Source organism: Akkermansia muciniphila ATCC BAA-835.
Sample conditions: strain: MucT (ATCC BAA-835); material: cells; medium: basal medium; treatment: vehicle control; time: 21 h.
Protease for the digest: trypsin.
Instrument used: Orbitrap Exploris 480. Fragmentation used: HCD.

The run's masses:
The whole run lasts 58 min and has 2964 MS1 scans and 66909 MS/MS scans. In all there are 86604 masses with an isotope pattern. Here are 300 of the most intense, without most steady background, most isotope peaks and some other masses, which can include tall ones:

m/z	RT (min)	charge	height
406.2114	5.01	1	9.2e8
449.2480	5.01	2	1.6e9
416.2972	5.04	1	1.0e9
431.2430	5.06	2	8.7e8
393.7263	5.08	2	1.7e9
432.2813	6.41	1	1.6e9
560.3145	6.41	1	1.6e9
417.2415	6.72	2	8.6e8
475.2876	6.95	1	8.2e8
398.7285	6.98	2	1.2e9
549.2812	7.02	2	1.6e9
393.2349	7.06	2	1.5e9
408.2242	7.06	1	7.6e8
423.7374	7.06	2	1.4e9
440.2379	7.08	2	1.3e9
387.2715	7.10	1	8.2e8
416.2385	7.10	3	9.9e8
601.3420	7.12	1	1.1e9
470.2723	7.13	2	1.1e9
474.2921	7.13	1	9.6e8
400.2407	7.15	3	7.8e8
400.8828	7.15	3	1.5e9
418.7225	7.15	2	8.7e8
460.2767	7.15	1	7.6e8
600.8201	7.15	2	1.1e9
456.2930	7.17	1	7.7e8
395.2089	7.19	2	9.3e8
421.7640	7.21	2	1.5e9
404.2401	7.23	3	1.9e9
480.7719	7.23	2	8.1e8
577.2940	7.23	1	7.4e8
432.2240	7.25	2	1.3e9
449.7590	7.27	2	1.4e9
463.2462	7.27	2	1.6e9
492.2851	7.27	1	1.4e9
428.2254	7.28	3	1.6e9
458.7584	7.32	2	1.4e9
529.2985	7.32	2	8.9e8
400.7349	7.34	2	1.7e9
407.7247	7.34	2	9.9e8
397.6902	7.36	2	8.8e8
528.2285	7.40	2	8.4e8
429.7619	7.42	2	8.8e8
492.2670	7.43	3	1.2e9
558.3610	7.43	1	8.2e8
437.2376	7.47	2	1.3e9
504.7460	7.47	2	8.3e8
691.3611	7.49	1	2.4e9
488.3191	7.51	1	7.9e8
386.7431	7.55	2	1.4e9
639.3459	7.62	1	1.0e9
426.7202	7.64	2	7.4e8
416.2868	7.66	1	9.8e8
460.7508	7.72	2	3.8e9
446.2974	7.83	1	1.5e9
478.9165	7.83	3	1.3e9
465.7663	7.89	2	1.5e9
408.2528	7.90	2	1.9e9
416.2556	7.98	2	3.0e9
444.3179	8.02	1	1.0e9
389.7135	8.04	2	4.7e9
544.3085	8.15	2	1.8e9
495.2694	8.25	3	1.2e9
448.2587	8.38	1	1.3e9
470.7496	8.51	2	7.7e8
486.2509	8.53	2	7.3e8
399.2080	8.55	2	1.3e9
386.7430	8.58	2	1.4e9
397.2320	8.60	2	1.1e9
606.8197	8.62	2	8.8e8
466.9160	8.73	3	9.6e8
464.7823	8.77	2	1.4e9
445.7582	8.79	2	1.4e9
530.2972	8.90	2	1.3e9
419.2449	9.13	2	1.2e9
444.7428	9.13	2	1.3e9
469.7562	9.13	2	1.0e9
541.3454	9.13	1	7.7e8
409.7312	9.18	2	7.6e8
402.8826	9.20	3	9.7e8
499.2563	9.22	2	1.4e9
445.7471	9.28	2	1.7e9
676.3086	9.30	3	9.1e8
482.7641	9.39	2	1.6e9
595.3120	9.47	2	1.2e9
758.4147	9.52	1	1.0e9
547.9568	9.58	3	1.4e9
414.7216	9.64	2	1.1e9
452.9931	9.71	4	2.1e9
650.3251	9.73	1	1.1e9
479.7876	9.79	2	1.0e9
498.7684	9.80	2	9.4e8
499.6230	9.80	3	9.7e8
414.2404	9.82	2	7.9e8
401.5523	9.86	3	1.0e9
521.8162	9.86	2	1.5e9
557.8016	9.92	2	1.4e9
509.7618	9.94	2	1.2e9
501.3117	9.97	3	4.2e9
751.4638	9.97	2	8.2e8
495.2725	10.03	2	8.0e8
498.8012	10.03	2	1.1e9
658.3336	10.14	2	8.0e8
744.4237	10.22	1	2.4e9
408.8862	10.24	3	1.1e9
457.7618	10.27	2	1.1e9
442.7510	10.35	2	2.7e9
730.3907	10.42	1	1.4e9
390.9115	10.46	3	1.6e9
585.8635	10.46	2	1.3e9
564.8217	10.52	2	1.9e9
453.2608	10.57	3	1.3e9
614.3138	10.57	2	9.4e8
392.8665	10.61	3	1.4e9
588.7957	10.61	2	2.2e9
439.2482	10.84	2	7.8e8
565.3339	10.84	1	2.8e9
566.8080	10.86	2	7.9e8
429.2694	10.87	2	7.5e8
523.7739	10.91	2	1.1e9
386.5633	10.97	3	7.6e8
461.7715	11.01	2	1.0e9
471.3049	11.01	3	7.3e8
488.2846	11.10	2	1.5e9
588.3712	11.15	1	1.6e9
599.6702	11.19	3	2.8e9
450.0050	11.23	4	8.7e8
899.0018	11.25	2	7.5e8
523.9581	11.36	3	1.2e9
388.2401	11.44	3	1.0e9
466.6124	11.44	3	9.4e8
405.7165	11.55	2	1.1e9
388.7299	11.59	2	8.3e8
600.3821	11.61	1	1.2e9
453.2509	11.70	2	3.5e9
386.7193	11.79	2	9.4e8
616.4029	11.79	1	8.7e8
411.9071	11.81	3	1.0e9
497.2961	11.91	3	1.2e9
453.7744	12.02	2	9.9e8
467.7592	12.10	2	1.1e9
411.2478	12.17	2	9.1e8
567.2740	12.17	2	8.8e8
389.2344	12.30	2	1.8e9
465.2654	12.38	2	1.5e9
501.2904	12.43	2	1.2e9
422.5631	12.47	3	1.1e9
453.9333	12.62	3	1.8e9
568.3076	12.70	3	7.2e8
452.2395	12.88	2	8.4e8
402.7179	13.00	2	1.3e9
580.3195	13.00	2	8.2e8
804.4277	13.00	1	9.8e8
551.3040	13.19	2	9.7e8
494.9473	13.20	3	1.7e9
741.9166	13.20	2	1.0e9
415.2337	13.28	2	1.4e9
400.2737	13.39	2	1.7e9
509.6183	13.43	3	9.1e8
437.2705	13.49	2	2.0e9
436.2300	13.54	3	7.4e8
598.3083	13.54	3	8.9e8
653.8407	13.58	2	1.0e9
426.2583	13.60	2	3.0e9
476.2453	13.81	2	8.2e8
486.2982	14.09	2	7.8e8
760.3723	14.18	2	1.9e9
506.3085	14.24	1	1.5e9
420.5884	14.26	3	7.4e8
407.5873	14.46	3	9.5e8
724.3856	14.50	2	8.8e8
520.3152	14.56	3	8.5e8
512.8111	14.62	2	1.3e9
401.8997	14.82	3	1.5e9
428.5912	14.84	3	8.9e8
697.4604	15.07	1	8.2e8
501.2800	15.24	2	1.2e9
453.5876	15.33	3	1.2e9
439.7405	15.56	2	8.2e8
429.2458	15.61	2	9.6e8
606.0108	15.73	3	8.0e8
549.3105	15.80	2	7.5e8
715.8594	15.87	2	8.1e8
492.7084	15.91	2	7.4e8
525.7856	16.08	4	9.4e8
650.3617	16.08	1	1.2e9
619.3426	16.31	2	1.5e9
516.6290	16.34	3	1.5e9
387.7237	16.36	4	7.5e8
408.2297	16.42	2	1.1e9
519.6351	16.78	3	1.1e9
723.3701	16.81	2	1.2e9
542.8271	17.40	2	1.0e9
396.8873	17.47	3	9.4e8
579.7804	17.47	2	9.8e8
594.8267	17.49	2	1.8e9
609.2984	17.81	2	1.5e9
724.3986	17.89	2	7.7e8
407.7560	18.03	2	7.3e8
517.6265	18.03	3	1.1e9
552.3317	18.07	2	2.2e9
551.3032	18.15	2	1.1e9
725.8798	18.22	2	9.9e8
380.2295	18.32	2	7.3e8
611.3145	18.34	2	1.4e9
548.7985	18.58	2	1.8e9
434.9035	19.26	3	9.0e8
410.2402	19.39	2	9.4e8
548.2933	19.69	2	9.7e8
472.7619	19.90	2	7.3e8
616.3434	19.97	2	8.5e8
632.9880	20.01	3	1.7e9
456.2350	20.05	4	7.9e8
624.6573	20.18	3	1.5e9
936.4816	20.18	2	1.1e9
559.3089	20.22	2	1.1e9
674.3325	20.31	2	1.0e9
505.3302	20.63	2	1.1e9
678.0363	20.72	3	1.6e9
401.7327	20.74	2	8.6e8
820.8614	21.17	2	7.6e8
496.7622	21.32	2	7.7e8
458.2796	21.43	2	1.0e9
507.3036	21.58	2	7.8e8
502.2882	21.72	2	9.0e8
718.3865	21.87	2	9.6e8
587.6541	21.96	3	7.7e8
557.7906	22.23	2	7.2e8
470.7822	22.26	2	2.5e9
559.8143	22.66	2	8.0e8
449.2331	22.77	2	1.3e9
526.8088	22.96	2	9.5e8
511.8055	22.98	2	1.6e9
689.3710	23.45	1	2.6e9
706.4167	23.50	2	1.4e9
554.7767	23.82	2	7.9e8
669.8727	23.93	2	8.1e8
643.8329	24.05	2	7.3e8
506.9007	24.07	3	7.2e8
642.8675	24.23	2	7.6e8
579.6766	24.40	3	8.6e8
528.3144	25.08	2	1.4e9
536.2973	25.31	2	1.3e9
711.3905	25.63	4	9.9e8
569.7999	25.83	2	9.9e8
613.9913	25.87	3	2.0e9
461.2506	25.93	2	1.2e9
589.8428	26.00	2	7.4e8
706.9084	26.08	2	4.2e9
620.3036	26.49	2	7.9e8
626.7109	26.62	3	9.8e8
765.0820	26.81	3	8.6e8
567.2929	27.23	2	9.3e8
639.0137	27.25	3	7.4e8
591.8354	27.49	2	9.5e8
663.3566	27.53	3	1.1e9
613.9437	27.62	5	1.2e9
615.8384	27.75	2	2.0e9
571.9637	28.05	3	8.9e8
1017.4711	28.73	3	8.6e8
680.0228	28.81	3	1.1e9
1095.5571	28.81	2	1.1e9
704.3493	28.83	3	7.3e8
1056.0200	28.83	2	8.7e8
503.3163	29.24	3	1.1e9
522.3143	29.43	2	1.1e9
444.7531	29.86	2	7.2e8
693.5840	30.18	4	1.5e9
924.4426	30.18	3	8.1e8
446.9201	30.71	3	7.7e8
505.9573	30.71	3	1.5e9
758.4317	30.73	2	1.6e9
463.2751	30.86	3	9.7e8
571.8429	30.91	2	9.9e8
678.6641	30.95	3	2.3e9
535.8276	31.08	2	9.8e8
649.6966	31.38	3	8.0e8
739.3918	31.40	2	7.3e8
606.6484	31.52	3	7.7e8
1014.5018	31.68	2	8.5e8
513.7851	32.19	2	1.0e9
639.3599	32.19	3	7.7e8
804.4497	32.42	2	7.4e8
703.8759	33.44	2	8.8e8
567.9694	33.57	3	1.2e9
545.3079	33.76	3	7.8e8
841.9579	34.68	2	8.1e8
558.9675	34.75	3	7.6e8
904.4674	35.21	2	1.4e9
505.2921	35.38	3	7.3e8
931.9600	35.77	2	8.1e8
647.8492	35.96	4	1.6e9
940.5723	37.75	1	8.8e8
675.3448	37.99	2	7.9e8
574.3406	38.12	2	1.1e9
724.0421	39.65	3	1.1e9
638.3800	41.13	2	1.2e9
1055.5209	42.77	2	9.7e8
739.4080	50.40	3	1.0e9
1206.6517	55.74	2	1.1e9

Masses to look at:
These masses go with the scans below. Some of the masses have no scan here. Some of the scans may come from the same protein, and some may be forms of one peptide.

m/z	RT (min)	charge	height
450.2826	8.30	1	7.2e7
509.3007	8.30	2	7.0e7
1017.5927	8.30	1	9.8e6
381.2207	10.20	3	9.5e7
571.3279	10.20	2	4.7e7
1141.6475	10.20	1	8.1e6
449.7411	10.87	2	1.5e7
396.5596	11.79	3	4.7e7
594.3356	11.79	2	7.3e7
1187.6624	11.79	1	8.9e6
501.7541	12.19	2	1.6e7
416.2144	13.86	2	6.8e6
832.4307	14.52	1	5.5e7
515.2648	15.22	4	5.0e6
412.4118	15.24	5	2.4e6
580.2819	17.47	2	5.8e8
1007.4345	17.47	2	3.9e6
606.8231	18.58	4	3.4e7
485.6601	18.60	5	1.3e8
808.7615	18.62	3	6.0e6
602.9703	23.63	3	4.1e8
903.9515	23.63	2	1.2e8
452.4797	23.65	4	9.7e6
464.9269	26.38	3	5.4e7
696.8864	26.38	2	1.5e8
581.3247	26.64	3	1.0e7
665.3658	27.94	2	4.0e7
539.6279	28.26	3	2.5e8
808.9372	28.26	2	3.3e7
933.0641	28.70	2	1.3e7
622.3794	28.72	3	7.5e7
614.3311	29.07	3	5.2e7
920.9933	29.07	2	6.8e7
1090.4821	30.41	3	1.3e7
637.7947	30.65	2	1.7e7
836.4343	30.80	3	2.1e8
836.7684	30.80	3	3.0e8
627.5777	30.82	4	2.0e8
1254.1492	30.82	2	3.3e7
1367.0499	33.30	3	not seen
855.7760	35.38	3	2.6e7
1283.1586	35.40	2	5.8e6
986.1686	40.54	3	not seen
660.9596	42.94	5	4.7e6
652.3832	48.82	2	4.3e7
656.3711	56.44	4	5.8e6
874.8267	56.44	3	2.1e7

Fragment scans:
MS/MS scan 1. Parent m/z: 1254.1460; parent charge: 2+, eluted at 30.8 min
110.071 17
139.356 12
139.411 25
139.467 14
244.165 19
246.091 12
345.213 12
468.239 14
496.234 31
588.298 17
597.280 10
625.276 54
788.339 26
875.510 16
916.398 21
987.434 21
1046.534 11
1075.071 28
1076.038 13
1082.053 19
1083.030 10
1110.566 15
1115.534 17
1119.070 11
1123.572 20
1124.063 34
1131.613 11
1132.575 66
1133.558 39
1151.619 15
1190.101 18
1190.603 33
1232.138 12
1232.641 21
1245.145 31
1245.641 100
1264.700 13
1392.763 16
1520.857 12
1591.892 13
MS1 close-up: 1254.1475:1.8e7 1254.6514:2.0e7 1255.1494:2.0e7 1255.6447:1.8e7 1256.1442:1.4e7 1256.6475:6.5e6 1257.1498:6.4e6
Fragment assignments: precursor-NH3++ 1245.64; b19++ 1132.58; b5 625.28; b19-NH3++ 1124.06; precursor-H2O++ 1245.15; b4 496.23; y18++ 1075.07; b6 788.34; b7 916.40; b8 987.43; b19-H2O++ 1123.57; y2 244.17; b18++ 1082.05; imm(H) 110.07; b9 1115.53; y8 875.51; y12 1392.76; y10 1151.62; a4 468.24; y11 1264.70; y14 1591.89; y13 1520.86; y3 345.21; b2 246.09; y19++ 1131.61; b17++ 1046.53; a5 597.28
Leading candidate: MNIHEYQAKQLFERFGVATPK 99%

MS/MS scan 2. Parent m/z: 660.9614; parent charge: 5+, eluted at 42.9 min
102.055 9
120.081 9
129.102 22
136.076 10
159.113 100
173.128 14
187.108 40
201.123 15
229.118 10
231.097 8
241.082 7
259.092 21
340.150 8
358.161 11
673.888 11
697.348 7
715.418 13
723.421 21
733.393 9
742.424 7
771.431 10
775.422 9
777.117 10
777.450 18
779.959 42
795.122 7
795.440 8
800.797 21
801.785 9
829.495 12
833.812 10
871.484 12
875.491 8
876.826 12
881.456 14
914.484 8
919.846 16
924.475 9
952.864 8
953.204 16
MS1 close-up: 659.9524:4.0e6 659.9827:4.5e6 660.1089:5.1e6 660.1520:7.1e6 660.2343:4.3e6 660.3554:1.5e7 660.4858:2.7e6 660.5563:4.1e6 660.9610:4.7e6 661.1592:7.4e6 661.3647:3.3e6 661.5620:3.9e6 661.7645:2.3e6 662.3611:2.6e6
Fragment assignments: a2 159.11; y15++ 779.96; b2 187.11; y1-H2O 129.10; y14++ 723.42; y23+++ 800.80; internal EE 259.09; y22+++ isotope 777.45; y26+++ 919.85; y27+++ isotope 953.20; internal VT 201.12; internal VT-CO 173.13; y20+++ 715.42; y9-NH3 871.48; y16++ 829.50; y25+++ 876.83; internal VEE 358.16; y13++ 673.89; y24+++ 833.81; internal VE 229.12; y22+++ 777.12; imm(E) 102.06; internal VEE-H2O 340.15; y27+++ 952.86; internal EE-CO 231.10; internal EE-H2O 241.08
Leading candidate: SVEEVEEVAGKMLNQVLVTKQTGEAGKLVSK 90%

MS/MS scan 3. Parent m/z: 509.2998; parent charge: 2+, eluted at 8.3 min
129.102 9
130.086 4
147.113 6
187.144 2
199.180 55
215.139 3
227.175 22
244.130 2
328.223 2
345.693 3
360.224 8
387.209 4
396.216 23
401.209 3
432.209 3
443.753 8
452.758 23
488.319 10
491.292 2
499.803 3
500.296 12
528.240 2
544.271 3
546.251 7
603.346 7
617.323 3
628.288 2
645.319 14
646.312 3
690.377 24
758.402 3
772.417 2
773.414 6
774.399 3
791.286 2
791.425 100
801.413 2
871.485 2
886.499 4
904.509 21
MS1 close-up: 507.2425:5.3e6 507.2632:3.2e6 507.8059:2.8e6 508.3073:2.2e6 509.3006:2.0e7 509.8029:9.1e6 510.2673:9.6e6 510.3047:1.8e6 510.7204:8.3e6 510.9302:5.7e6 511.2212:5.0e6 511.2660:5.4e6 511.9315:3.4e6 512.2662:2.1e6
Fragment assignments: y7 791.43; a2 199.18; y6 690.38; y7++ 396.22; y8++ 452.76; b2 227.18; y8 904.51; precursor-H2O++ 500.30; y4 488.32; y1-H2O 129.10; y3 360.22; y8-H2O++ 443.75; y5 603.35; y7-H2O 773.41; y1 147.11; y7-H2O++ 387.21; y8-H2O 886.50; y1-NH3 130.09; y7-NH3 774.40; internal LT 215.14; internal TSDK 432.21; y6++ 345.69; internal LT-CO 187.14; b7 772.42; internal DK 244.13; b3 328.22; b8 871.49
Leading candidate: ILTSDKNVK 99%

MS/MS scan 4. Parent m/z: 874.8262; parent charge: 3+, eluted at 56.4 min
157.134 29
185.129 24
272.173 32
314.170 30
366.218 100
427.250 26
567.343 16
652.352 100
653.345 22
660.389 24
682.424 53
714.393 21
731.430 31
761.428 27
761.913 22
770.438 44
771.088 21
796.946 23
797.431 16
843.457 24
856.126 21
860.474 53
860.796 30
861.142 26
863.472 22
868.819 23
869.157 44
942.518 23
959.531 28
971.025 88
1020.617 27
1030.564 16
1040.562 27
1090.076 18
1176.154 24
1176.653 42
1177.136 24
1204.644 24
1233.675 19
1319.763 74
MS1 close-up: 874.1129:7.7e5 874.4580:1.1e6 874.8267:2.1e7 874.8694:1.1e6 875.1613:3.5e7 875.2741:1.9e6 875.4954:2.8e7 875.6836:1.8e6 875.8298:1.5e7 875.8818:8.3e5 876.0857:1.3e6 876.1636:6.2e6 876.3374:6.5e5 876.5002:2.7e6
Fragment assignments: y12++ 652.35; y6++ 366.22; y19++ 971.03; b13 1319.76; b6 682.42; y7 860.47; precursor-NH3+++ 869.16; y22+++ 770.44; b23++ isotope 1176.65; y2 272.17; y6 731.43; b3 314.17; a2 157.13; y8 959.53; y20-NH3++ 1040.56; b15++ 761.43; b10 1020.62; b4 427.25; b13++ 660.39; b23++ 1176.15; y7-NH3 843.46; y11 1204.64; b2 185.13; b16++ 796.95; precursor-H2O+++ 868.82; y8-NH3 942.52; y6-NH3 714.39; y21-NH3++ 1090.08; y9 1030.56
Leading candidate: AIELVRPGALLADVCAAVEGFVRPR 99%

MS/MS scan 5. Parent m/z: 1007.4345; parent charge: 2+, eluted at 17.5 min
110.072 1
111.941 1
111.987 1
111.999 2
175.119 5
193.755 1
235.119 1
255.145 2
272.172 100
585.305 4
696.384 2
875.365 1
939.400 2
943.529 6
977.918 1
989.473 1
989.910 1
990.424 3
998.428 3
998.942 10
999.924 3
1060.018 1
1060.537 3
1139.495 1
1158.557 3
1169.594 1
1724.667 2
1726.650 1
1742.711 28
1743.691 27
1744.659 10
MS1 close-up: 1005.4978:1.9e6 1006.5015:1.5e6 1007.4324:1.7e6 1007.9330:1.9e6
Fragment assignments: y2 272.17; b14 1742.71; y1 175.12; precursor-H2O++ 998.43; y2-NH3 255.15; y7 875.37; b9 1139.50; b2 235.12; imm(H) 110.07
Leading candidate: HPEIMEMRDETEEDPR 90%

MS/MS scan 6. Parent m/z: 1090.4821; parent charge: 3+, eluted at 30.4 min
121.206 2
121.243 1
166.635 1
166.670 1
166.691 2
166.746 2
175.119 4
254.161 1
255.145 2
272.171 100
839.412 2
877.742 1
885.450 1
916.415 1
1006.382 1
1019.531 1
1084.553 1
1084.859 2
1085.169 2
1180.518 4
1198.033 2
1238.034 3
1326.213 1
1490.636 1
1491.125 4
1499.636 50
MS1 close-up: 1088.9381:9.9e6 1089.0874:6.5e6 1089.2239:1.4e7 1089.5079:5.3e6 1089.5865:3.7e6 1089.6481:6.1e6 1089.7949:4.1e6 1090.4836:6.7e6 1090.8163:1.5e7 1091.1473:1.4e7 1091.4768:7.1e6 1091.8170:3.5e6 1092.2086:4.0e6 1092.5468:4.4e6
Fragment assignments: y2 272.17; b24++ 1499.64; b24-NH3++ 1491.13; y1 175.12; y2-NH3 255.15; b19++ 1198.03; y2-H2O 254.16; b24-H2O++ 1490.64
Leading candidate: FNFDDNALYRHPEIMEMRDETEEDPR 60%

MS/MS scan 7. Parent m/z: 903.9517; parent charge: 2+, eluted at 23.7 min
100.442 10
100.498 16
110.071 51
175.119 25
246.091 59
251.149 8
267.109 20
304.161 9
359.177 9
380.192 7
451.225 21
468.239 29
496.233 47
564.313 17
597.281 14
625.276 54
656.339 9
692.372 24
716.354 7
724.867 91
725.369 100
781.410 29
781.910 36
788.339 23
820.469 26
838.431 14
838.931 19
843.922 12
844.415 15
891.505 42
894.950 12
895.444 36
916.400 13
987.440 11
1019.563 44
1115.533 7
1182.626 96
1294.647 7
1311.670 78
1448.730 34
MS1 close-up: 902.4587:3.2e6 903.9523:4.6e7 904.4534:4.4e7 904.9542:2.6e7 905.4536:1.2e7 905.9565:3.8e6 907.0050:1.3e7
Relative to scan 1, this peptide measures about 700.39 Da lighter. Recurring here: that scan's b2, b4, b5, b6, b7, b8 and b9. Shifted by that mass: scan 1's y8 to 175.12 (y1 here), y11 to 564.31 (y4 here), y12 to 692.37 (y5 here), y13 to 820.47 (y6 here), y14 to 891.51 (y7 here).
Fragment assignments: y11++ isotope 725.37; y9 1182.63; y11++ 724.87; y10 1311.67; b2 246.09; b5 625.28; imm(H) 110.07; b4 496.23; y8 1019.56; y7 891.51; precursor-NH3++ 895.44; y12++ isotope 781.91; y11 1448.73; y12++ 781.41; a4 468.24; y6 820.47; y1 175.12; y5 692.37; b6 788.34; internal HE 267.11; y13++ isotope 838.93; y4 564.31; y13++ 838.43; a5 597.28; b7 916.40; precursor-H2O++ 894.95; b8 987.44; b3 359.18; y10++ 656.34; y2 304.16; internal IH 251.15; y10-NH3 1294.65; internal IHE 380.19; b9 1115.53; y11-NH3++ 716.35
Leading candidate: MNIHEYQAKQLFER 99%

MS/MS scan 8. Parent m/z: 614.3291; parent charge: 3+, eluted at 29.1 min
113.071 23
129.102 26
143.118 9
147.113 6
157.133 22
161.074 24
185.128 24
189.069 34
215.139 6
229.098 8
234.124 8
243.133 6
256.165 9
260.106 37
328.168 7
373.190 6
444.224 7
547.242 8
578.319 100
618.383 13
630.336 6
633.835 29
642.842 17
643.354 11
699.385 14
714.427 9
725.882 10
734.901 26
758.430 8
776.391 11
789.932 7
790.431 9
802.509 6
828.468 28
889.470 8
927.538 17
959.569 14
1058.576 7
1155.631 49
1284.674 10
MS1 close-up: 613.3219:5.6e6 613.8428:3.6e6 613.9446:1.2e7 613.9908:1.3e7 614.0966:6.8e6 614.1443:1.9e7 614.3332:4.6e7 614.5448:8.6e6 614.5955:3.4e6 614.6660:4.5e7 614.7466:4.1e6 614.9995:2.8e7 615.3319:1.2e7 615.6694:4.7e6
Fragment assignments: y11++ 578.32; y11 1155.63; b3 260.11; b2 189.07; y12-H2O++ 633.84; y8 828.47; y1-H2O 129.10; y14++ 734.90; internal AL 185.13; a2 161.07; internal AL-CO 157.13; y9 927.54; y12++ 642.84; y13++ 699.39; y12 1284.67; internal ALA 256.17; y7 714.43; internal PM 229.10; internal PMV 328.17; y10 1058.58; b5 444.22; internal IE 243.13; b4 373.19; y1 147.11; internal IE-CO 215.14
Leading candidate: GMALAIEPMVNAGRPSVK 99%

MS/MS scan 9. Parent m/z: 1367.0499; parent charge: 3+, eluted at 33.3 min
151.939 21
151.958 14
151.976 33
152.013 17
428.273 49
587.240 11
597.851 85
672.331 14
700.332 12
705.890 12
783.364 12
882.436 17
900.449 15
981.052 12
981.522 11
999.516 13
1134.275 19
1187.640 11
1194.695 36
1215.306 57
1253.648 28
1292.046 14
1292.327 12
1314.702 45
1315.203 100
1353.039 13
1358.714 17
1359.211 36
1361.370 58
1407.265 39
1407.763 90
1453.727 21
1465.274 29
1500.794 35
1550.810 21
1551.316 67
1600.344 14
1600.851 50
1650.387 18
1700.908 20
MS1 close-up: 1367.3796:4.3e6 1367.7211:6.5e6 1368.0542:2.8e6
Fragment assignments: y24++ isotope 1315.20; y26++ isotope 1407.76; y11++ 597.85; y29++ isotope 1551.32; precursor-NH3+++ 1361.37; y30++ isotope 1600.85; y3 428.27; y24++ 1314.70; y26++ 1407.27; y11 1194.70; b14-H2O 1453.73; y29++ 1550.81; b8-H2O 882.44; b8 900.45; a6 672.33; y30++ 1600.34; b9 999.52; y13++ 705.89; b7-H2O 783.36; b6 700.33
Leading candidate: ILDDGWTVVTADGKPSAHFEHTVIVTDGAPLIVTDRPR 60%

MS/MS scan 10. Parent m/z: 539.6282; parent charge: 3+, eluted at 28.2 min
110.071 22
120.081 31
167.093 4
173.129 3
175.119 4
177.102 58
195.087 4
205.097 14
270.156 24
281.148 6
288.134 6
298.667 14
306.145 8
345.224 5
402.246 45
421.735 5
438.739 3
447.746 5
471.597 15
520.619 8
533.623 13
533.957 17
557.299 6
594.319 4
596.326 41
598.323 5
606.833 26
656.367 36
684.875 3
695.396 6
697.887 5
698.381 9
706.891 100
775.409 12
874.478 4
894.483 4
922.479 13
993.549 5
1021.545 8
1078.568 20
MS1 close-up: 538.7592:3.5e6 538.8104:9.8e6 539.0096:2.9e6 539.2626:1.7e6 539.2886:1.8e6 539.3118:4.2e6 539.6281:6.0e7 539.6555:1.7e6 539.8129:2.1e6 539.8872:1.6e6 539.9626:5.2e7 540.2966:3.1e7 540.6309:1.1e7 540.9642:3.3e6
Fragment assignments: y13++ 706.89; a2 177.10; y4 402.25; y6 596.33; y12++ 656.37; imm(F) 120.08; y11++ 606.83; y5++ 270.16; imm(H) 110.07; b10 1078.57; precursor-NH3+++ 533.96; y13+++ 471.60; y6++ 298.67; b2 205.10; precursor-H2O+++ 533.62; b8 922.48; b7 775.41; y13-NH3++ 698.38; y14+++ 520.62; b9 1021.55; b3 306.15; y7 695.40; y10++ 557.30; b3-H2O 288.13; y11-NH3++ 598.32; y13-H2O++ 697.89; y8++ 421.74; a9 993.55; y3 345.22; internal GH 195.09; y1 175.12; a8 894.48; internal GH-CO 167.09
Leading candidate: GFTVVRDFVGHGIGR 99%

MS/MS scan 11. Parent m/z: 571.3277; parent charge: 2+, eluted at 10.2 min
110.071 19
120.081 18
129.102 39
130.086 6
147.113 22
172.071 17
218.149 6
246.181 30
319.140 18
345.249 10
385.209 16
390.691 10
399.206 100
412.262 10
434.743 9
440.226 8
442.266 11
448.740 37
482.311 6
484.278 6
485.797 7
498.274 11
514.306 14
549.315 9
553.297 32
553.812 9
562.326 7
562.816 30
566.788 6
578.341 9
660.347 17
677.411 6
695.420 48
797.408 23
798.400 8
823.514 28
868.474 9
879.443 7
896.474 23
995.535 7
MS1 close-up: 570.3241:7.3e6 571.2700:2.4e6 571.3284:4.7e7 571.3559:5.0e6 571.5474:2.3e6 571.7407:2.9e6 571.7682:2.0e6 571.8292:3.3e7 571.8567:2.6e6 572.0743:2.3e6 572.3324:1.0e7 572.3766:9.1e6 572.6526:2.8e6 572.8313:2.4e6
Fragment assignments: b8++ 399.21; y7 695.42; y1-H2O 129.10; b9++ 448.74; precursor-NH3++ 562.82; y2 246.18; y8 823.51; b9 896.47; b8 797.41; y1 147.11; imm(H) 110.07; imm(F) 120.08; b3 319.14; b2 172.07; b7 660.35; y10++ 514.31; b10++ 498.27; y3 345.25; y8++ 412.26; b8-NH3++ 390.69; a9 868.47; b9-NH3++ 440.23; precursor-H2O++ 562.33; b9-NH3 879.44; y9++ 485.80; b10 995.54; y4 482.31; y1-NH3 130.09
Leading candidate: NGFKGGVHVVK 99%

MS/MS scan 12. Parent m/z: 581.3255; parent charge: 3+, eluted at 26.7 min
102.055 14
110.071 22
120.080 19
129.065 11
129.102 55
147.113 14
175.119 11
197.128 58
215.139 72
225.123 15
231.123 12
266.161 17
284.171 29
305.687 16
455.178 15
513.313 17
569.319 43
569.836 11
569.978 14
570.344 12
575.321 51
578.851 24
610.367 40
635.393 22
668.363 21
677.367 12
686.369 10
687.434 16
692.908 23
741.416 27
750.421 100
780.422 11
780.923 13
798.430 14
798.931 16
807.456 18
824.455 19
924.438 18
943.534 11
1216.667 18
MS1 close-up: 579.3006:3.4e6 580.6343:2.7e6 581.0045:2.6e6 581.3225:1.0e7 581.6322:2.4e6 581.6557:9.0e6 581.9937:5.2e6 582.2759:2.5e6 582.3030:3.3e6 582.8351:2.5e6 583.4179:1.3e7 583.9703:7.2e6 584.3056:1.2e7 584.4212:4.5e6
Fragment assignments: y12++ 750.42; a2 215.14; y1-H2O 129.10; precursor-H2O+++ 575.32; y2 284.17; y12-H2O++ 741.42; y9++ 578.85; y11++ 692.91; y10++ 635.39; imm(H) 110.07; imm(F) 120.08; b8-H2O 924.44; y2-H2O 266.16; b13++ isotope 798.93; y5 687.43; b4-H2O 455.18; b2-H2O 225.12; a1 102.06; b13++ 798.43; y1 147.11
Leading candidate: EIDDIAREIFKKHK 99%

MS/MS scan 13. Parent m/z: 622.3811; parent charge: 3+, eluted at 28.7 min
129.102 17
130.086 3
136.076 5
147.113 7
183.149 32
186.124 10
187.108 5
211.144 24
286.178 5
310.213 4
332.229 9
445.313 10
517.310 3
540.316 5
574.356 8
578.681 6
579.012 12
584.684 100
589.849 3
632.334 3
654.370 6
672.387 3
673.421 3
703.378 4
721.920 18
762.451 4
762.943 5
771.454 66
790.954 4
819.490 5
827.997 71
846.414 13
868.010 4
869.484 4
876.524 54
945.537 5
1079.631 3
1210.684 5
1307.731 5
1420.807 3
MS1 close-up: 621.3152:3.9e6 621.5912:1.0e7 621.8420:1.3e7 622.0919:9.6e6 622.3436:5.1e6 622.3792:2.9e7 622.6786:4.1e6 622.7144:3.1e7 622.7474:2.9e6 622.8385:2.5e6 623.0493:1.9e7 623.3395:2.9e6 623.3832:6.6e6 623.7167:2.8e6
Fragment assignments: y16+++ 584.68; y15++ 828.00; y14++ 771.45; y16++ 876.52; a2 183.15; b2 211.14; y13++ 721.92; y1-H2O 129.10; internal GK 186.12; y4 445.31; y3 332.23; y5 574.36; y1 147.11; y14-NH3++ 762.94; y9 945.54; y15-NH3++ 819.49; internal PLV 310.21; y14-H2O++ 762.45; y16-NH3++ 868.01; b13 1420.81; y1-NH3 130.09; y12++ 672.39; y6 673.42
Leading candidate: IPLVVRLEGTNVEIGKK 99%

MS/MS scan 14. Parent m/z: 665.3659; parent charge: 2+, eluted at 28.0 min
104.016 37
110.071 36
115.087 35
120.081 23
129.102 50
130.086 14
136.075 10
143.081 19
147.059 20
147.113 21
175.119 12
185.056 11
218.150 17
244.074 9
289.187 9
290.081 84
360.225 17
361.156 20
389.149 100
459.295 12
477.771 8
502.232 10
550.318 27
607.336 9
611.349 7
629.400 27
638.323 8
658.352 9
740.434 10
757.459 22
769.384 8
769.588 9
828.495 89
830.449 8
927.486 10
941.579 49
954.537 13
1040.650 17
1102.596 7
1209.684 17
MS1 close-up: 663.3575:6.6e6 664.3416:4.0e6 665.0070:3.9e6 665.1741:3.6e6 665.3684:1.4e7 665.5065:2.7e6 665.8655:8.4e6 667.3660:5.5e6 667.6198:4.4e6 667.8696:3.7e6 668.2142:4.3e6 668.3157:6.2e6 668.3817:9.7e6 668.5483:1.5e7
Fragment assignments: b3 389.15; y9 828.50; b2 290.08; y1-H2O 129.10; y10 941.58; internal AA-CO 115.09; y7 629.40; y8 757.46; y1 147.11; a3 361.16; a1 147.06; internal AA 143.08; y2 218.15; y4 360.23; y11 1040.65; y1-NH3 130.09; y5 459.30; y8-NH3 740.43; b4 502.23; y3 289.19
Leading candidate: C(pam)DVIAQGIVAAAK 75%

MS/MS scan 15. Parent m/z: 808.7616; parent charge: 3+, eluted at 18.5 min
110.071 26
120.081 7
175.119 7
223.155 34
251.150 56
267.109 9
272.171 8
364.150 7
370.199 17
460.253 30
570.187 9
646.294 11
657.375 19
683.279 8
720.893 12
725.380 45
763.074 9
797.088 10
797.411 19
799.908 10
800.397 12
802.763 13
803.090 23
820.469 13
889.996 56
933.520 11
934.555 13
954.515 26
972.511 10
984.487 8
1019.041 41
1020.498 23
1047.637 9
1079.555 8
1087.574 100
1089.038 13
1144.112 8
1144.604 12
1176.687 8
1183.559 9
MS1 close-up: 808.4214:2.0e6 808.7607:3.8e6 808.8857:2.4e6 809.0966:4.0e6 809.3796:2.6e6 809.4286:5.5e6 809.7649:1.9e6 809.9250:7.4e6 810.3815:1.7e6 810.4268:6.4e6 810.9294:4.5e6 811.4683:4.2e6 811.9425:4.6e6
Fragment assignments: y17++ 1087.57; y14++ 890.00; b2 251.15; y17+++ 725.38; y16++ 1019.04; a2 223.16; y15++ 954.52; imm(H) 110.07; b16++ 1020.50; precursor-NH3+++ 803.09; b13-H2O++ 797.41; b3-H2O 370.20; precursor-H2O+++ 802.76; y18++ isotope 1144.60; y11++ 720.89; b5 646.29; y18+++ 763.07; internal HE 267.11; b8 984.49; y18++ 1144.11; y2 272.17; y1 175.12
Leading candidate: HLHEEPQIPNYRPHYKLPR 99%

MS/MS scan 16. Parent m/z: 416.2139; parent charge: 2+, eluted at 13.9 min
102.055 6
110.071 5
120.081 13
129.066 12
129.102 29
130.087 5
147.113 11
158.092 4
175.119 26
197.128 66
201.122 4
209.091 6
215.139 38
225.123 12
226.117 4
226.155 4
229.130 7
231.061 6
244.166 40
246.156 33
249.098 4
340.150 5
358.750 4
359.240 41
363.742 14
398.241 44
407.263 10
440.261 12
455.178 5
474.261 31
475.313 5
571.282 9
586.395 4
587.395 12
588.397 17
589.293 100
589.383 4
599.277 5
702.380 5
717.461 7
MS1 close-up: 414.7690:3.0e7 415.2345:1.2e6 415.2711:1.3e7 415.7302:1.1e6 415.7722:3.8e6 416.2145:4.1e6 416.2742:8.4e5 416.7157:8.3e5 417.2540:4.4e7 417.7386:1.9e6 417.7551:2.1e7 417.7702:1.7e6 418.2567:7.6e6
Fragment assignments: y5 589.29; y3 359.24; a2 215.14; y2 246.16; y1 175.12; b2-H2O 225.12; y5-H2O 571.28; y2-NH3 229.13; internal DD 231.06; a1 102.06; b3-H2O 340.15; b4-H2O 455.18; y6 702.38; y1-NH3 158.09
Leading candidate: EIDDIAR 99%

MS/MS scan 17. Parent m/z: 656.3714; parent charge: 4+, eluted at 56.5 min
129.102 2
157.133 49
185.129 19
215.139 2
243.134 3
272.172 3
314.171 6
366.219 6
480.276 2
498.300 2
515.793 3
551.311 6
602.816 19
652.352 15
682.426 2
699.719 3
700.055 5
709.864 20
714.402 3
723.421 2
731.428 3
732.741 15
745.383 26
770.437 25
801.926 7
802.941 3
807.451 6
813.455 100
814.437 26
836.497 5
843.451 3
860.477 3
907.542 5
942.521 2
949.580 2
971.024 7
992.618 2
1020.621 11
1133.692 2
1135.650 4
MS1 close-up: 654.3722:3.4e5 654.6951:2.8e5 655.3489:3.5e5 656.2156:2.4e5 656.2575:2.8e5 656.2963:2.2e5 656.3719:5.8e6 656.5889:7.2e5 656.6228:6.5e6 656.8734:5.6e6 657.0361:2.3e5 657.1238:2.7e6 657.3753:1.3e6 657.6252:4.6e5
The same neutral mass as scan 4, at another charge and at about the same time. Shared peaks include that scan's b10, y2, y6, y6++, y7, y12++, y19++ and y22+++.
Fragment assignments: y23+++ 813.46; a2 157.13; y14++ 745.38; y22+++ 770.44; y13++ 709.86; b2 185.13; y11++ 602.82; y21+++ 732.74; y12++ 652.35; b10 1020.62; y19++ 971.02; y15++ 801.93; y6++ 366.22; b3 314.17; y10++ 551.31; y20+++ isotope 700.06; b9 907.54; b8 836.50; y9++ 515.79; y20+++ 699.72; y7 860.48; internal IE 243.13; y6 731.43; y7-NH3 843.45; y6-NH3 714.40; y2 272.17; internal IE-CO 215.14; b6 682.43; y8++ 480.28; y8-NH3 942.52; internal ELVR 498.30
Leading candidate: AIELVRPGALLADVCAAVEGFVRPR 99%

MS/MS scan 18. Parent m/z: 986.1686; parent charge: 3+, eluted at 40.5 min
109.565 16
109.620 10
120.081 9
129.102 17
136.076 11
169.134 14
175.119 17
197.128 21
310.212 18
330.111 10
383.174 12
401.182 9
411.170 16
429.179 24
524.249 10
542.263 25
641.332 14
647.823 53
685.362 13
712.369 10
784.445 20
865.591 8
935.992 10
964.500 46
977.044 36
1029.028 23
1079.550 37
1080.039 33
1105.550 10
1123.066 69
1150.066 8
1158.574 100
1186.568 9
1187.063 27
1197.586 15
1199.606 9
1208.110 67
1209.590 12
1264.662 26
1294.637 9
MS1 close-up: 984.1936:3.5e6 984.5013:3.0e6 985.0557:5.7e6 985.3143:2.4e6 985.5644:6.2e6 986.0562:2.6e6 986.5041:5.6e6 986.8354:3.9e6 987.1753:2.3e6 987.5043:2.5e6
Fragment assignments: y22++ 1158.57; y21++ 1123.07; y23++ 1208.11; y18++ 964.50; y20++ 1079.55; y24++ 1264.66; b5 542.26; b4 429.18; y19++ 1029.03; internal PV 197.13; y14++ 784.45; internal PVI 310.21; y1 175.12; b4-H2O 411.17; b6 641.33; internal PV-CO 169.13; b3 330.11; y17++ 935.99; b7 712.37; b5-H2O 524.25; y23-NH3++ 1199.61; a4 401.18; y22-NH3++ 1150.07
Leading candidate: ECPVIVASTEGGMDIEEVAATRPEAIIR 90%

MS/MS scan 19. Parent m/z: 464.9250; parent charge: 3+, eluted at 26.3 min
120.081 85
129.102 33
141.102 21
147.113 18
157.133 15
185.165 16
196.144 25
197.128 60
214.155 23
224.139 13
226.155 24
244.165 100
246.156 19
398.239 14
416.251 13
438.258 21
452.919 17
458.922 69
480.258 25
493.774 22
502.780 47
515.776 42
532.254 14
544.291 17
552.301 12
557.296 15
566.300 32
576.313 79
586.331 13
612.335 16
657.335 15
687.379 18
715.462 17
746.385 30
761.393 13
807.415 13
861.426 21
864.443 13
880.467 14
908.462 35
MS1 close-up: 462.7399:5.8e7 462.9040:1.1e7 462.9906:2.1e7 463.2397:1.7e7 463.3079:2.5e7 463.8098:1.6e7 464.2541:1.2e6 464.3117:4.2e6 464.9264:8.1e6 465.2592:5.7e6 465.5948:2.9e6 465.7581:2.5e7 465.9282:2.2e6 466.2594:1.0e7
Fragment assignments: y2 244.17; imm(F) 120.08; y10++ 576.31; precursor-H2O+++ 458.92; y9++ 502.78; b9-H2O++ 515.78; y1-H2O 129.10; b10-H2O++ 566.30; b8-H2O++ 480.26; y2-H2O 226.16; a2 214.16; y9-H2O++ 493.77; y8++ 438.26; b7-NH3 861.43; y1 147.11; b5-NH3 657.34; y4-H2O 398.24; b2-H2O 224.14; y4 416.25
Leading candidate: QLFERFGVATPK 99%

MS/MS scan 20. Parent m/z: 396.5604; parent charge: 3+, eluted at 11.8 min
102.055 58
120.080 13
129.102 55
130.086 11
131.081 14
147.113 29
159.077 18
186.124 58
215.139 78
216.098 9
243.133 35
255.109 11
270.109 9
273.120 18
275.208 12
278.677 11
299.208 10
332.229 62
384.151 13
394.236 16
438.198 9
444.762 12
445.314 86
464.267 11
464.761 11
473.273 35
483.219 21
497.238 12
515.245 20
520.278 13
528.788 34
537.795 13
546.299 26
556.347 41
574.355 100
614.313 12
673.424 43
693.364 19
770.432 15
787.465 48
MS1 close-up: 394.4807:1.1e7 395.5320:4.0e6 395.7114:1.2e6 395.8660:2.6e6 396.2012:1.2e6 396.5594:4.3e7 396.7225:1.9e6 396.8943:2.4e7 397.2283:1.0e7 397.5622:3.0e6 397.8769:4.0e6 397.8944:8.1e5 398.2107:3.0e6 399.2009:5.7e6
Relative to scan 13, the neutral mass is about 677.46 Da lighter. The peaks in common include that scan's y1, y3, y4, y5 and y6. Shifted by that mass, divided by the ion's charge: scan 13's y16++ to 537.80 (y10++ here).
Fragment assignments: y5 574.36; y4 445.31; a2 215.14; y3 332.23; imm(E) 102.06; internal GK 186.12; y1-H2O 129.10; y7 787.47; y6 673.42; y5-H2O 556.35; b2 243.13; y9++ 473.27; y10-H2O++ 528.79; y1 147.11; b5 515.25; internal GT 159.08; internal GTN 273.12; y7++ 394.24; y7-NH3 770.43; internal GT-CO 131.08; y10++ 537.80; b5-H2O 497.24; y8++ 444.76; y2 275.21; b6 614.31; y5-H2O++ 278.68; y9-NH3++ 464.76; y1-NH3 130.09; y9-H2O++ 464.27; internal GTN-H2O 255.11; internal IGK 299.21; internal TN 216.10
Leading candidate: LEGTNVEIGKK 99%

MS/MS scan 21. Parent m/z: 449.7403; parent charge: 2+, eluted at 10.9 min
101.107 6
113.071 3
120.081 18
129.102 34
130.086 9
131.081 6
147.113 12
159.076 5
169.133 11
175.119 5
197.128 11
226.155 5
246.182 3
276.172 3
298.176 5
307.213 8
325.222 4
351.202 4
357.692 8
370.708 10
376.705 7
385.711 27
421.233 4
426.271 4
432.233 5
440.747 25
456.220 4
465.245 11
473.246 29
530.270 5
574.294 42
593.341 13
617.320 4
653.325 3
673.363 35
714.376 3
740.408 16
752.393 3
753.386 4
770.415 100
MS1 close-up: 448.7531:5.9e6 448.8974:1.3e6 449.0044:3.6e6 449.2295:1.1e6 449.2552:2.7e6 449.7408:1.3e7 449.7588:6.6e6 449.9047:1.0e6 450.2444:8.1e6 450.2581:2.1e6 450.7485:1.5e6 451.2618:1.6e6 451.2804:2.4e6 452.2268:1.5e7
Fragment assignments: y1-H2O 129.10; imm(F) 120.08; y6 740.41; y5 593.34; y1 147.11; y4 465.25; y6++ 370.71; y1-NH3 130.09; imm(K) 101.11; a2 131.08; b2 159.08; b5-H2O 530.27; y7++ 421.23; y3 351.20; y2-H2O 276.17
Leading candidate: GTFKNGFK 90%

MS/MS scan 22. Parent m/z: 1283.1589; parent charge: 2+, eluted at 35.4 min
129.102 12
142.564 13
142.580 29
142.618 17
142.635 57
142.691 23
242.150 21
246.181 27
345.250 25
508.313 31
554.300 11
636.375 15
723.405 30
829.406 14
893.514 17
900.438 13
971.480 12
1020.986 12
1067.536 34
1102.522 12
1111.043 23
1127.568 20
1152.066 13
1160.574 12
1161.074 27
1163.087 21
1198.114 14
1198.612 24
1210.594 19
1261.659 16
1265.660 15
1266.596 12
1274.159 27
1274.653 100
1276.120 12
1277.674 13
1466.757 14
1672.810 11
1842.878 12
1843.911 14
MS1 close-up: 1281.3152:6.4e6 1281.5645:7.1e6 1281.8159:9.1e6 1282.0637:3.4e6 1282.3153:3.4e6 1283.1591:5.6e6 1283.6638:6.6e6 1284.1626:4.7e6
Fragment assignments: precursor-NH3++ 1274.65; y4 508.31; y6 723.41; b23++ isotope 1161.07; precursor-H2O++ 1274.16; y2 246.18; y3 345.25; y23++ isotope 1198.61; b22++ 1111.04; b3 242.15; y8 893.51; y5 636.38; y23++ 1198.11; b9 829.41; y11-NH3 1277.67; b10 900.44; b23-NH3++ 1152.07; y1-H2O 129.10; b11 971.48; b21-NH3++ 1020.99; b22-NH3++ 1102.52; b23++ 1160.57; b17 1672.81; b7-H2O 554.30
Leading candidate: GIAASTAQEAAQTARNMGLSQYVVK 99%

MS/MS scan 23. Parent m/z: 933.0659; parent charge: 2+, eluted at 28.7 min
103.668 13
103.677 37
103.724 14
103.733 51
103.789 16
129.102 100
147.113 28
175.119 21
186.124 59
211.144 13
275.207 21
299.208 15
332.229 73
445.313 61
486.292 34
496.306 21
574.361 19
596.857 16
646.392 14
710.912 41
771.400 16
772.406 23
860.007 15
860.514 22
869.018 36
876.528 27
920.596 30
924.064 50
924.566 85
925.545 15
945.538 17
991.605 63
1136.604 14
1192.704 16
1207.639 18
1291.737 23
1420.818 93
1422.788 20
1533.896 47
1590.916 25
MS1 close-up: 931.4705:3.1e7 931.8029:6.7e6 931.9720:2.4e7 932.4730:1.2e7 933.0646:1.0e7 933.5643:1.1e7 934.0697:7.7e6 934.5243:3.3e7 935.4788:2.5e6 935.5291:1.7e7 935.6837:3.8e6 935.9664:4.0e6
Same neutral mass as scan 13, in a different charge state and at about the same time. Recurring here: that scan's b2, b13, y1, y3, y4, y5, y9 and y16++.
Fragment assignments: y1-H2O 129.10; b13 1420.82; precursor-H2O++ isotope 924.57; y3 332.23; y4 445.31; internal GK 186.12; precursor-H2O++ 924.06; b14 1533.90; b13++ 710.91; b8 920.60; y1 147.11; y16++ 876.53; b15 1590.92; b16++ isotope 860.51; y2 275.21; y5 574.36; y9 945.54; b11++ 596.86; b11 1192.70; b16++ 860.01; internal IGK 299.21; b12++ 646.39; b2 211.14
Leading candidate: IPLVVRLEGTNVEIGKK 99%

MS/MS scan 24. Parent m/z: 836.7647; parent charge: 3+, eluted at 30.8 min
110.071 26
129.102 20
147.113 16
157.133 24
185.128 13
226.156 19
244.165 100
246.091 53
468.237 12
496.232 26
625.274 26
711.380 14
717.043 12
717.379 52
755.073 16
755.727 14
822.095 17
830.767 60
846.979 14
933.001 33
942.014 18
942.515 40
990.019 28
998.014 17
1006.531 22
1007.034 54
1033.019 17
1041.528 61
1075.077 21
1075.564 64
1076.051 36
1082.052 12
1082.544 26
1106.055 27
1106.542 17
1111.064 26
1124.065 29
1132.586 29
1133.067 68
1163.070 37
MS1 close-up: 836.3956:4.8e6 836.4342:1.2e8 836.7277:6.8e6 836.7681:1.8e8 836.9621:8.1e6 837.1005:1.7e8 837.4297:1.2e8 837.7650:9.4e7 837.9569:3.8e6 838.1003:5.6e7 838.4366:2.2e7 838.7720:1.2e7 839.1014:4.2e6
Compared with scan 1, the neutral mass is about 0.99 Da heavier. Shared peaks include that scan's b2, b4, b5 and y2. Moved by the same mass, divided by the ion's charge: scan 1's b18++ to 1082.54, b19++ to 1133.07, y18++ to 1075.56.
Fragment assignments: y2 244.17; b19++ 1133.07; y18++ 1075.56; precursor-H2O+++ 830.77; y17++ 1007.03; b2 246.09; y18+++ 717.38; y16++ 942.52; b19-H2O++ 1124.07; b18++ 1082.54; imm(H) 110.07; b5 625.27; b4 496.23; y1-H2O 129.10; y2-H2O 226.16; y17-H2O++ 998.01; y19+++ 755.07; y1 147.11; a4 468.24
Leading candidate: MNIHEYQAKQ(deam)LFERFGVATPK 50%; alternatively MNIHEYQ(deam)AKQLFERFGVATPK 25%; alternatively MNIHEYQAKQLFERFGVATPK via the M+1 peak 5%

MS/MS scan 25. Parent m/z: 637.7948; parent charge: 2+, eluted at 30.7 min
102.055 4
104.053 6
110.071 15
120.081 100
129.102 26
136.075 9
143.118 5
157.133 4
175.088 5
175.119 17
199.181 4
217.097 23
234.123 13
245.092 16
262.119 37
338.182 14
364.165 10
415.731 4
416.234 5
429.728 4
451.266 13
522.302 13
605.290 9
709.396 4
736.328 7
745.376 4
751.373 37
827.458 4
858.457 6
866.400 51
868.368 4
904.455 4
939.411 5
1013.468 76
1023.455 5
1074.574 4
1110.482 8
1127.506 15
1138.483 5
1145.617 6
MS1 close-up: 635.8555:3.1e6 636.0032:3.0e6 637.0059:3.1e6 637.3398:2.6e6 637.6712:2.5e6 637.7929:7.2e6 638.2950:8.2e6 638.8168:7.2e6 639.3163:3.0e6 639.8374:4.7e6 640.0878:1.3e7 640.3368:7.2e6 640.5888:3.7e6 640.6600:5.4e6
Fragment assignments: imm(F) 120.08; y8 1013.47; y7 866.40; y6 751.37; b2 262.12; y1 175.12; b2-NH3 245.09; y9 1127.51; y2 338.18; a2 234.12; y4 522.30; y3 451.27; imm(Y) 136.08; y9-NH3 1110.48
Leading candidate: FNFDDNALYR 99%

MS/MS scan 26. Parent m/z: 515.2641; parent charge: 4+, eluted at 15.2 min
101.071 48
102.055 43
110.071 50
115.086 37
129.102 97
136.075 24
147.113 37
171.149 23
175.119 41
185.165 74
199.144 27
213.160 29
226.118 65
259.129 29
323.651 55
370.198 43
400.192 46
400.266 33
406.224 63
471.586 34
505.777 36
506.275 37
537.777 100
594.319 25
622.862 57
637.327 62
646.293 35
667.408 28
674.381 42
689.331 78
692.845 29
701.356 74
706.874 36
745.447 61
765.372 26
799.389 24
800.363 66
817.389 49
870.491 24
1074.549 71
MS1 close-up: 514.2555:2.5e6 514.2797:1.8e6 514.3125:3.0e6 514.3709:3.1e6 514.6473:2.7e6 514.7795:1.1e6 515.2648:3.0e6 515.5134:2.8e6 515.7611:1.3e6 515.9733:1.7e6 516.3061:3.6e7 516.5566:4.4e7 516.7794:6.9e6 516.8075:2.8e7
Relative to scan 15, the neutral mass is about 366.24 Da lighter. Recurring here: scan 15's b5. Moved by the same mass, divided by the ion's charge: that scan's y11++ to 537.78 (y8++ here), y14++ to 706.87 (y11++ here).
Fragment assignments: y8++ 537.78; y1-H2O 129.10; y8 1074.55; b5++ 323.65; imm(H) 110.07; imm(Q) 101.07; b3-H2O 370.20; imm(E) 102.06; y1 147.11; y11++ 706.87; b5 646.29; y11+++ 471.59; b4++ 259.13; y9++ 594.32; imm(Y) 136.08
Leading candidate: HLHEEPQIPNYRPHYK 90%

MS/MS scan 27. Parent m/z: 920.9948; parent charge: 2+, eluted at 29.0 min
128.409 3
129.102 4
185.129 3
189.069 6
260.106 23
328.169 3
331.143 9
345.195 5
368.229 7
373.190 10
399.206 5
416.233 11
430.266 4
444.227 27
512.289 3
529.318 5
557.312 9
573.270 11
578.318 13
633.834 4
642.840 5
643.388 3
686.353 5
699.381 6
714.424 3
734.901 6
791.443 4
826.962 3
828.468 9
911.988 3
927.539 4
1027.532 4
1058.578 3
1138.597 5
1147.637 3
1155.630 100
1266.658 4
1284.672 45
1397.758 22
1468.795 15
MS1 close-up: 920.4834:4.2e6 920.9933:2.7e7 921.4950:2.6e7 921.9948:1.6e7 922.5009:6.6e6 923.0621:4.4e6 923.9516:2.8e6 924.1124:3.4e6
The same neutral mass as scan 8, in a different charge state and at about the same time. The peaks in common include scan 8's y9, y10, y11, y11++, y12, y12++, y13++ and y14++.
Fragment assignments: y11 1155.63; y12 1284.67; b5 444.23; b3 260.11; y13 1397.76; y14 1468.80; y11++ 578.32; a5 416.23; b4 373.19; y8 828.47; b6 557.31; y14++ 734.90; b2 189.07; y13++ 699.38; a6 529.32; a4 345.20; y12++ 642.84; b7 686.35; y11-NH3 1138.60; y9 927.54; y15++ 791.44; y12-H2O++ 633.83; y12-H2O 1266.66; y1-H2O 129.10; y4 430.27; internal AL 185.13; internal PMV 328.17; y7 714.42; y16++ 826.96; y10 1058.58; y6 643.39; precursor-H2O++ 911.99
Leading candidate: GMALAIEPMVNAGRPSVK 99%

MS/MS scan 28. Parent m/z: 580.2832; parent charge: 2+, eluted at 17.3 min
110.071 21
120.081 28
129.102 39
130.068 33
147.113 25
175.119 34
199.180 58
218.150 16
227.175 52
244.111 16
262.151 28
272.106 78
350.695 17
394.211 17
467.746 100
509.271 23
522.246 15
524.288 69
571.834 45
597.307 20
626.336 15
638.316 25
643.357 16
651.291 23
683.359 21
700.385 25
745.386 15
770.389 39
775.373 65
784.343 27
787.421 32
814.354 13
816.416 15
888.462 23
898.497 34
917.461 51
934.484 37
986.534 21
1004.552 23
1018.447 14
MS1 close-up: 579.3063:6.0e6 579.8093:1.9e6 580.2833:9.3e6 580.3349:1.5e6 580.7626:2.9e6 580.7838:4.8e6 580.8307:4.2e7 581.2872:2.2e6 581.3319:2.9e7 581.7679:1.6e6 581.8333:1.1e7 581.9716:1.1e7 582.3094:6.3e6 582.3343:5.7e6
Fragment assignments: b2 272.11; y6 775.37; y1-H2O 129.10; a1 130.07; y5 638.32; y1 147.11; b5 651.29; y7 888.46; y4 509.27; imm(H) 110.07; y2 218.15; a2 244.11; b4 522.25; b6 814.35
Leading candidate: (+26)-MNIHEYQAK 80%

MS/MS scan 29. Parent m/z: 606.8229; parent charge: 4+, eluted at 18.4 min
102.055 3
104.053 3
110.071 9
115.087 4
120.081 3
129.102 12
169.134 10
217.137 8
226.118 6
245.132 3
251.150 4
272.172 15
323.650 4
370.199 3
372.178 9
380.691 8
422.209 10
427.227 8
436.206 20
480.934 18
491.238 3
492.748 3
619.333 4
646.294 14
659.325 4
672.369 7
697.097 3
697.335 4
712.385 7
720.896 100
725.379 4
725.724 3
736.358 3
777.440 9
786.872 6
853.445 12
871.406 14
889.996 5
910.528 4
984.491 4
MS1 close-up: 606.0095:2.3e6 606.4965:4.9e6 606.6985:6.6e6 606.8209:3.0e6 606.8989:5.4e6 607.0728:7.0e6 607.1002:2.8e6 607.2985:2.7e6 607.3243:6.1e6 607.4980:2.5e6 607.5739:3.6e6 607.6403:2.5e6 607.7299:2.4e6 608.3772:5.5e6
The same neutral mass as scan 15, at another charge and at about the same time. Shared peaks include scan 15's b2, b5, b8, y2, y11++, y14++ and y17+++.
Fragment assignments: y11++ 720.90; b7++ 436.21; y11+++ 480.93; y2 272.17; b5 646.29; b7 871.41; y12++ 777.44; imm(H) 110.07; b6++ 372.18; y11-NH3++ 712.39; y10++ 672.37; internal PQ 226.12; y14++ 890.00; b8 984.49; b5++ 323.65; b2 251.15; y17+++ 725.38; y7 910.53; b3-H2O 370.20; imm(E) 102.06; b8++ 492.75
Leading candidate: HLHEEPQIPNYRPHYKLPR 90%

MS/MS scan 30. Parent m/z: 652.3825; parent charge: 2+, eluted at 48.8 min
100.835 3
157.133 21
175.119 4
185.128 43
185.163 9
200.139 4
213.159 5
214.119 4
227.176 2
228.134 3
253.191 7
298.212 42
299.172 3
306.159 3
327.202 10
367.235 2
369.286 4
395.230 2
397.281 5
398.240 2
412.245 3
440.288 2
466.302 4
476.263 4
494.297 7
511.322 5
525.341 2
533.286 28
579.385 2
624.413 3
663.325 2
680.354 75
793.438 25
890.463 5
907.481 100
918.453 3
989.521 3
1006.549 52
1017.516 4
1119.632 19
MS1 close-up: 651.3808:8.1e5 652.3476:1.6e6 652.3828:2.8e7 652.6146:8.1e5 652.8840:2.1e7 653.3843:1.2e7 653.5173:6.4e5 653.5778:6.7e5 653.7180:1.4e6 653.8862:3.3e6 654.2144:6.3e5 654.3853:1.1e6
Fragment assignments: y8 907.48; y6 680.35; y9 1006.55; b2 185.13; b3 298.21; y5 533.29; y7 793.44; a2 157.13; y10 1119.63; internal LVN 327.20; internal LV-CO 185.16; b5-NH3 494.30; y8-NH3 890.46; b4 397.28; internal LV 213.16; b5 511.32; y4 476.26; internal VN 214.12; y1 175.12; a4 369.29; internal NI-CO 200.14; y9-NH3 989.52; b6 624.41; internal NI 228.13; y2 306.16; y6-NH3 663.33; internal LL 227.18; internal LLVN 440.29
Leading candidate: ALLVNIFGGIMR 99%

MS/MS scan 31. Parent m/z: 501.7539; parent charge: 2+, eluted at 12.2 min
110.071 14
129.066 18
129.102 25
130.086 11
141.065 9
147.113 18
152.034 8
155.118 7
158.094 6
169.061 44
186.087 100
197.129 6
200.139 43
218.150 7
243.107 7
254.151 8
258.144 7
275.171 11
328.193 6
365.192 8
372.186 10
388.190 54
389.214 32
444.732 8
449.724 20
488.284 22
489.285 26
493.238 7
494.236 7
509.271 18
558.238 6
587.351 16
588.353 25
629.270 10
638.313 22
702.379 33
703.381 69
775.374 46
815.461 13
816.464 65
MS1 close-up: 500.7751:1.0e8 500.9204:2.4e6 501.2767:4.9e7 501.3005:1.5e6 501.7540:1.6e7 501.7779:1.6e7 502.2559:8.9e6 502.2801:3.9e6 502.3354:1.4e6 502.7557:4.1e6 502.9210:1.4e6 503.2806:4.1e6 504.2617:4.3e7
Fragment assignments: y6++ 388.19; y6 775.37; a2 200.14; y1-H2O 129.10; y5 638.31; y1 147.11; y4 509.27; imm(H) 110.07; y1-NH3 130.09; b3 365.19; y7++ 444.73; b4 494.24; y2 218.15; precursor-NH3++ 493.24
Leading candidate: NIHEYQAK 99%

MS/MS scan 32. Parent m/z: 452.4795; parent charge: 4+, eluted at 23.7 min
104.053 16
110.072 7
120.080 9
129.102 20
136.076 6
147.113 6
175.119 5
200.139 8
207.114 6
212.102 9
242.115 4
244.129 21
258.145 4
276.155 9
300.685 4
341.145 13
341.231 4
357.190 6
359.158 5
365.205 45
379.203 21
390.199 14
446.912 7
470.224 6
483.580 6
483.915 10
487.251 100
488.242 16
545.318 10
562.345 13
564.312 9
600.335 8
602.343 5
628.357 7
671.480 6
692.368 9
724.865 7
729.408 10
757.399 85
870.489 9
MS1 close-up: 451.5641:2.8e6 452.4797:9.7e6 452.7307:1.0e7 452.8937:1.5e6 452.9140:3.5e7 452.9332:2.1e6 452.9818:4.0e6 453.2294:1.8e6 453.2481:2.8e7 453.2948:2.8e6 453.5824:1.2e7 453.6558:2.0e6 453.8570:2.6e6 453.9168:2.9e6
The same neutral mass as scan 7, at another charge and at about the same time. Shared peaks include that scan's y1, y4, y5 and y11++.
Fragment assignments: imm(M) 104.05; y11+++ isotope 483.92; y4 564.31; imm(F) 120.08; y5 692.37; y11++ 724.87; imm(H) 110.07; imm(Y) 136.08; y11+++ 483.58; y1 175.12
Leading candidate: MNIHEYQAKQLFER 90%

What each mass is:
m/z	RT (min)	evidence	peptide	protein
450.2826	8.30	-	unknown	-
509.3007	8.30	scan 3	ILTSDKNVK	sucC
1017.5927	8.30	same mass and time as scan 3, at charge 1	ILTSDKNVK	sucC
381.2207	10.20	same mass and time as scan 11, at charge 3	NGFKGGVHVVK	sucC
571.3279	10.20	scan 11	NGFKGGVHVVK	sucC
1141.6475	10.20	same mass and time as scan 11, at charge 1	NGFKGGVHVVK	sucC
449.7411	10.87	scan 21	GTFKNGFK	sucC
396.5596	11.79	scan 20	LEGTNVEIGKK	sucC
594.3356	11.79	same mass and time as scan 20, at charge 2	LEGTNVEIGKK	sucC
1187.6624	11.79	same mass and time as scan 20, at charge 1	LEGTNVEIGKK	sucC
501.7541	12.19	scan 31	NIHEYQAK	sucC
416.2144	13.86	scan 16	EIDDIAR	map
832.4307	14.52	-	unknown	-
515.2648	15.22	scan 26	HLHEEPQIPNYRPHYK	map
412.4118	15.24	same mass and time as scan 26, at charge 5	HLHEEPQIPNYRPHYK	map
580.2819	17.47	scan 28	(+26)-MNIHEYQAK (uncertain)	sucC, if the peptide is right
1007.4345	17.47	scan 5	HPEIMEMRDETEEDPR	sucC
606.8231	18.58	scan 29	HLHEEPQIPNYRPHYKLPR	map
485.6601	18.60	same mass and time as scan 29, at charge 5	HLHEEPQIPNYRPHYKLPR	map
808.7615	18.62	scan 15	HLHEEPQIPNYRPHYKLPR	map
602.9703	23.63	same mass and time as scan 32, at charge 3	MNIHEYQAKQLFER	sucC
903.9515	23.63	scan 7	MNIHEYQAKQLFER	sucC
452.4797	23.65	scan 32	MNIHEYQAKQLFER	sucC
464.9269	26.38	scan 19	QLFERFGVATPK	sucC
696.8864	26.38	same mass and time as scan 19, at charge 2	QLFERFGVATPK	sucC
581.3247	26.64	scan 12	EIDDIAREIFKKHK	map
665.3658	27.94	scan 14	C(pam)DVIAQGIVAAAK (uncertain)	sucC, if the peptide is right
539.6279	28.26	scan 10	GFTVVRDFVGHGIGR	map
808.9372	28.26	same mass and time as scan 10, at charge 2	GFTVVRDFVGHGIGR	map
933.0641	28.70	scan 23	IPLVVRLEGTNVEIGKK	sucC
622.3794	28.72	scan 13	IPLVVRLEGTNVEIGKK	sucC
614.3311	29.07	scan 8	GMALAIEPMVNAGRPSVK	map
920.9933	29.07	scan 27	GMALAIEPMVNAGRPSVK	map
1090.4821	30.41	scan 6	FNFDDNALYRHPEIMEMRDETEEDPR (uncertain)	sucC, if the peptide is right
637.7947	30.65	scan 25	FNFDDNALYR	sucC
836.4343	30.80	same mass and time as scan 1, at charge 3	MNIHEYQAKQLFERFGVATPK	sucC
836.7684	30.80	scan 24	MNIHEYQAKQ(deam)LFERFGVATPK (modification uncertain)	sucC
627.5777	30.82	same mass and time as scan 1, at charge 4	MNIHEYQAKQLFERFGVATPK	sucC
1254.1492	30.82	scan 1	MNIHEYQAKQLFERFGVATPK	sucC
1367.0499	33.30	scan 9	ILDDGWTVVTADGKPSAHFEHTVIVTDGAPLIVTDRPR (uncertain)	map, if the peptide is right
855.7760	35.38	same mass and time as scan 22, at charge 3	GIAASTAQEAAQTARNMGLSQYVVK	sucC
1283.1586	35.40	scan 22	GIAASTAQEAAQTARNMGLSQYVVK	sucC
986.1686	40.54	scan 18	ECPVIVASTEGGMDIEEVAATRPEAIIR	sucC
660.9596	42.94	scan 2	SVEEVEEVAGKMLNQVLVTKQTGEAGKLVSK	sucC
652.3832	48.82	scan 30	ALLVNIFGGIMR	sucC
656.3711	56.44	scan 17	AIELVRPGALLADVCAAVEGFVRPR	map
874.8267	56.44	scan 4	AIELVRPGALLADVCAAVEGFVRPR	map

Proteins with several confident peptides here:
- Scans 1, 2, 3, 5, 7, 11, 13, 18, 19, 20, 21, 22, 23, 24, 25, 30, 31 and 32: 15 peptides of Succinate--CoA ligase [ADP-forming] subunit beta (sucC, B2UMH5). These scans cover residues 1-46, 57-102, 126-153, 223-248, 311-331 and 350-366 of its 393 residues. Scans 6, 14 and 28 may belong here too.
- Scans 4, 8, 10, 12, 15, 16, 17, 26, 27 and 29: 7 peptides of Methionine aminopeptidase (map, B2UQN2). These scans cover residues 42-55, 136-194 and 198-215 of its 265 residues. Scan 9 may belong here too.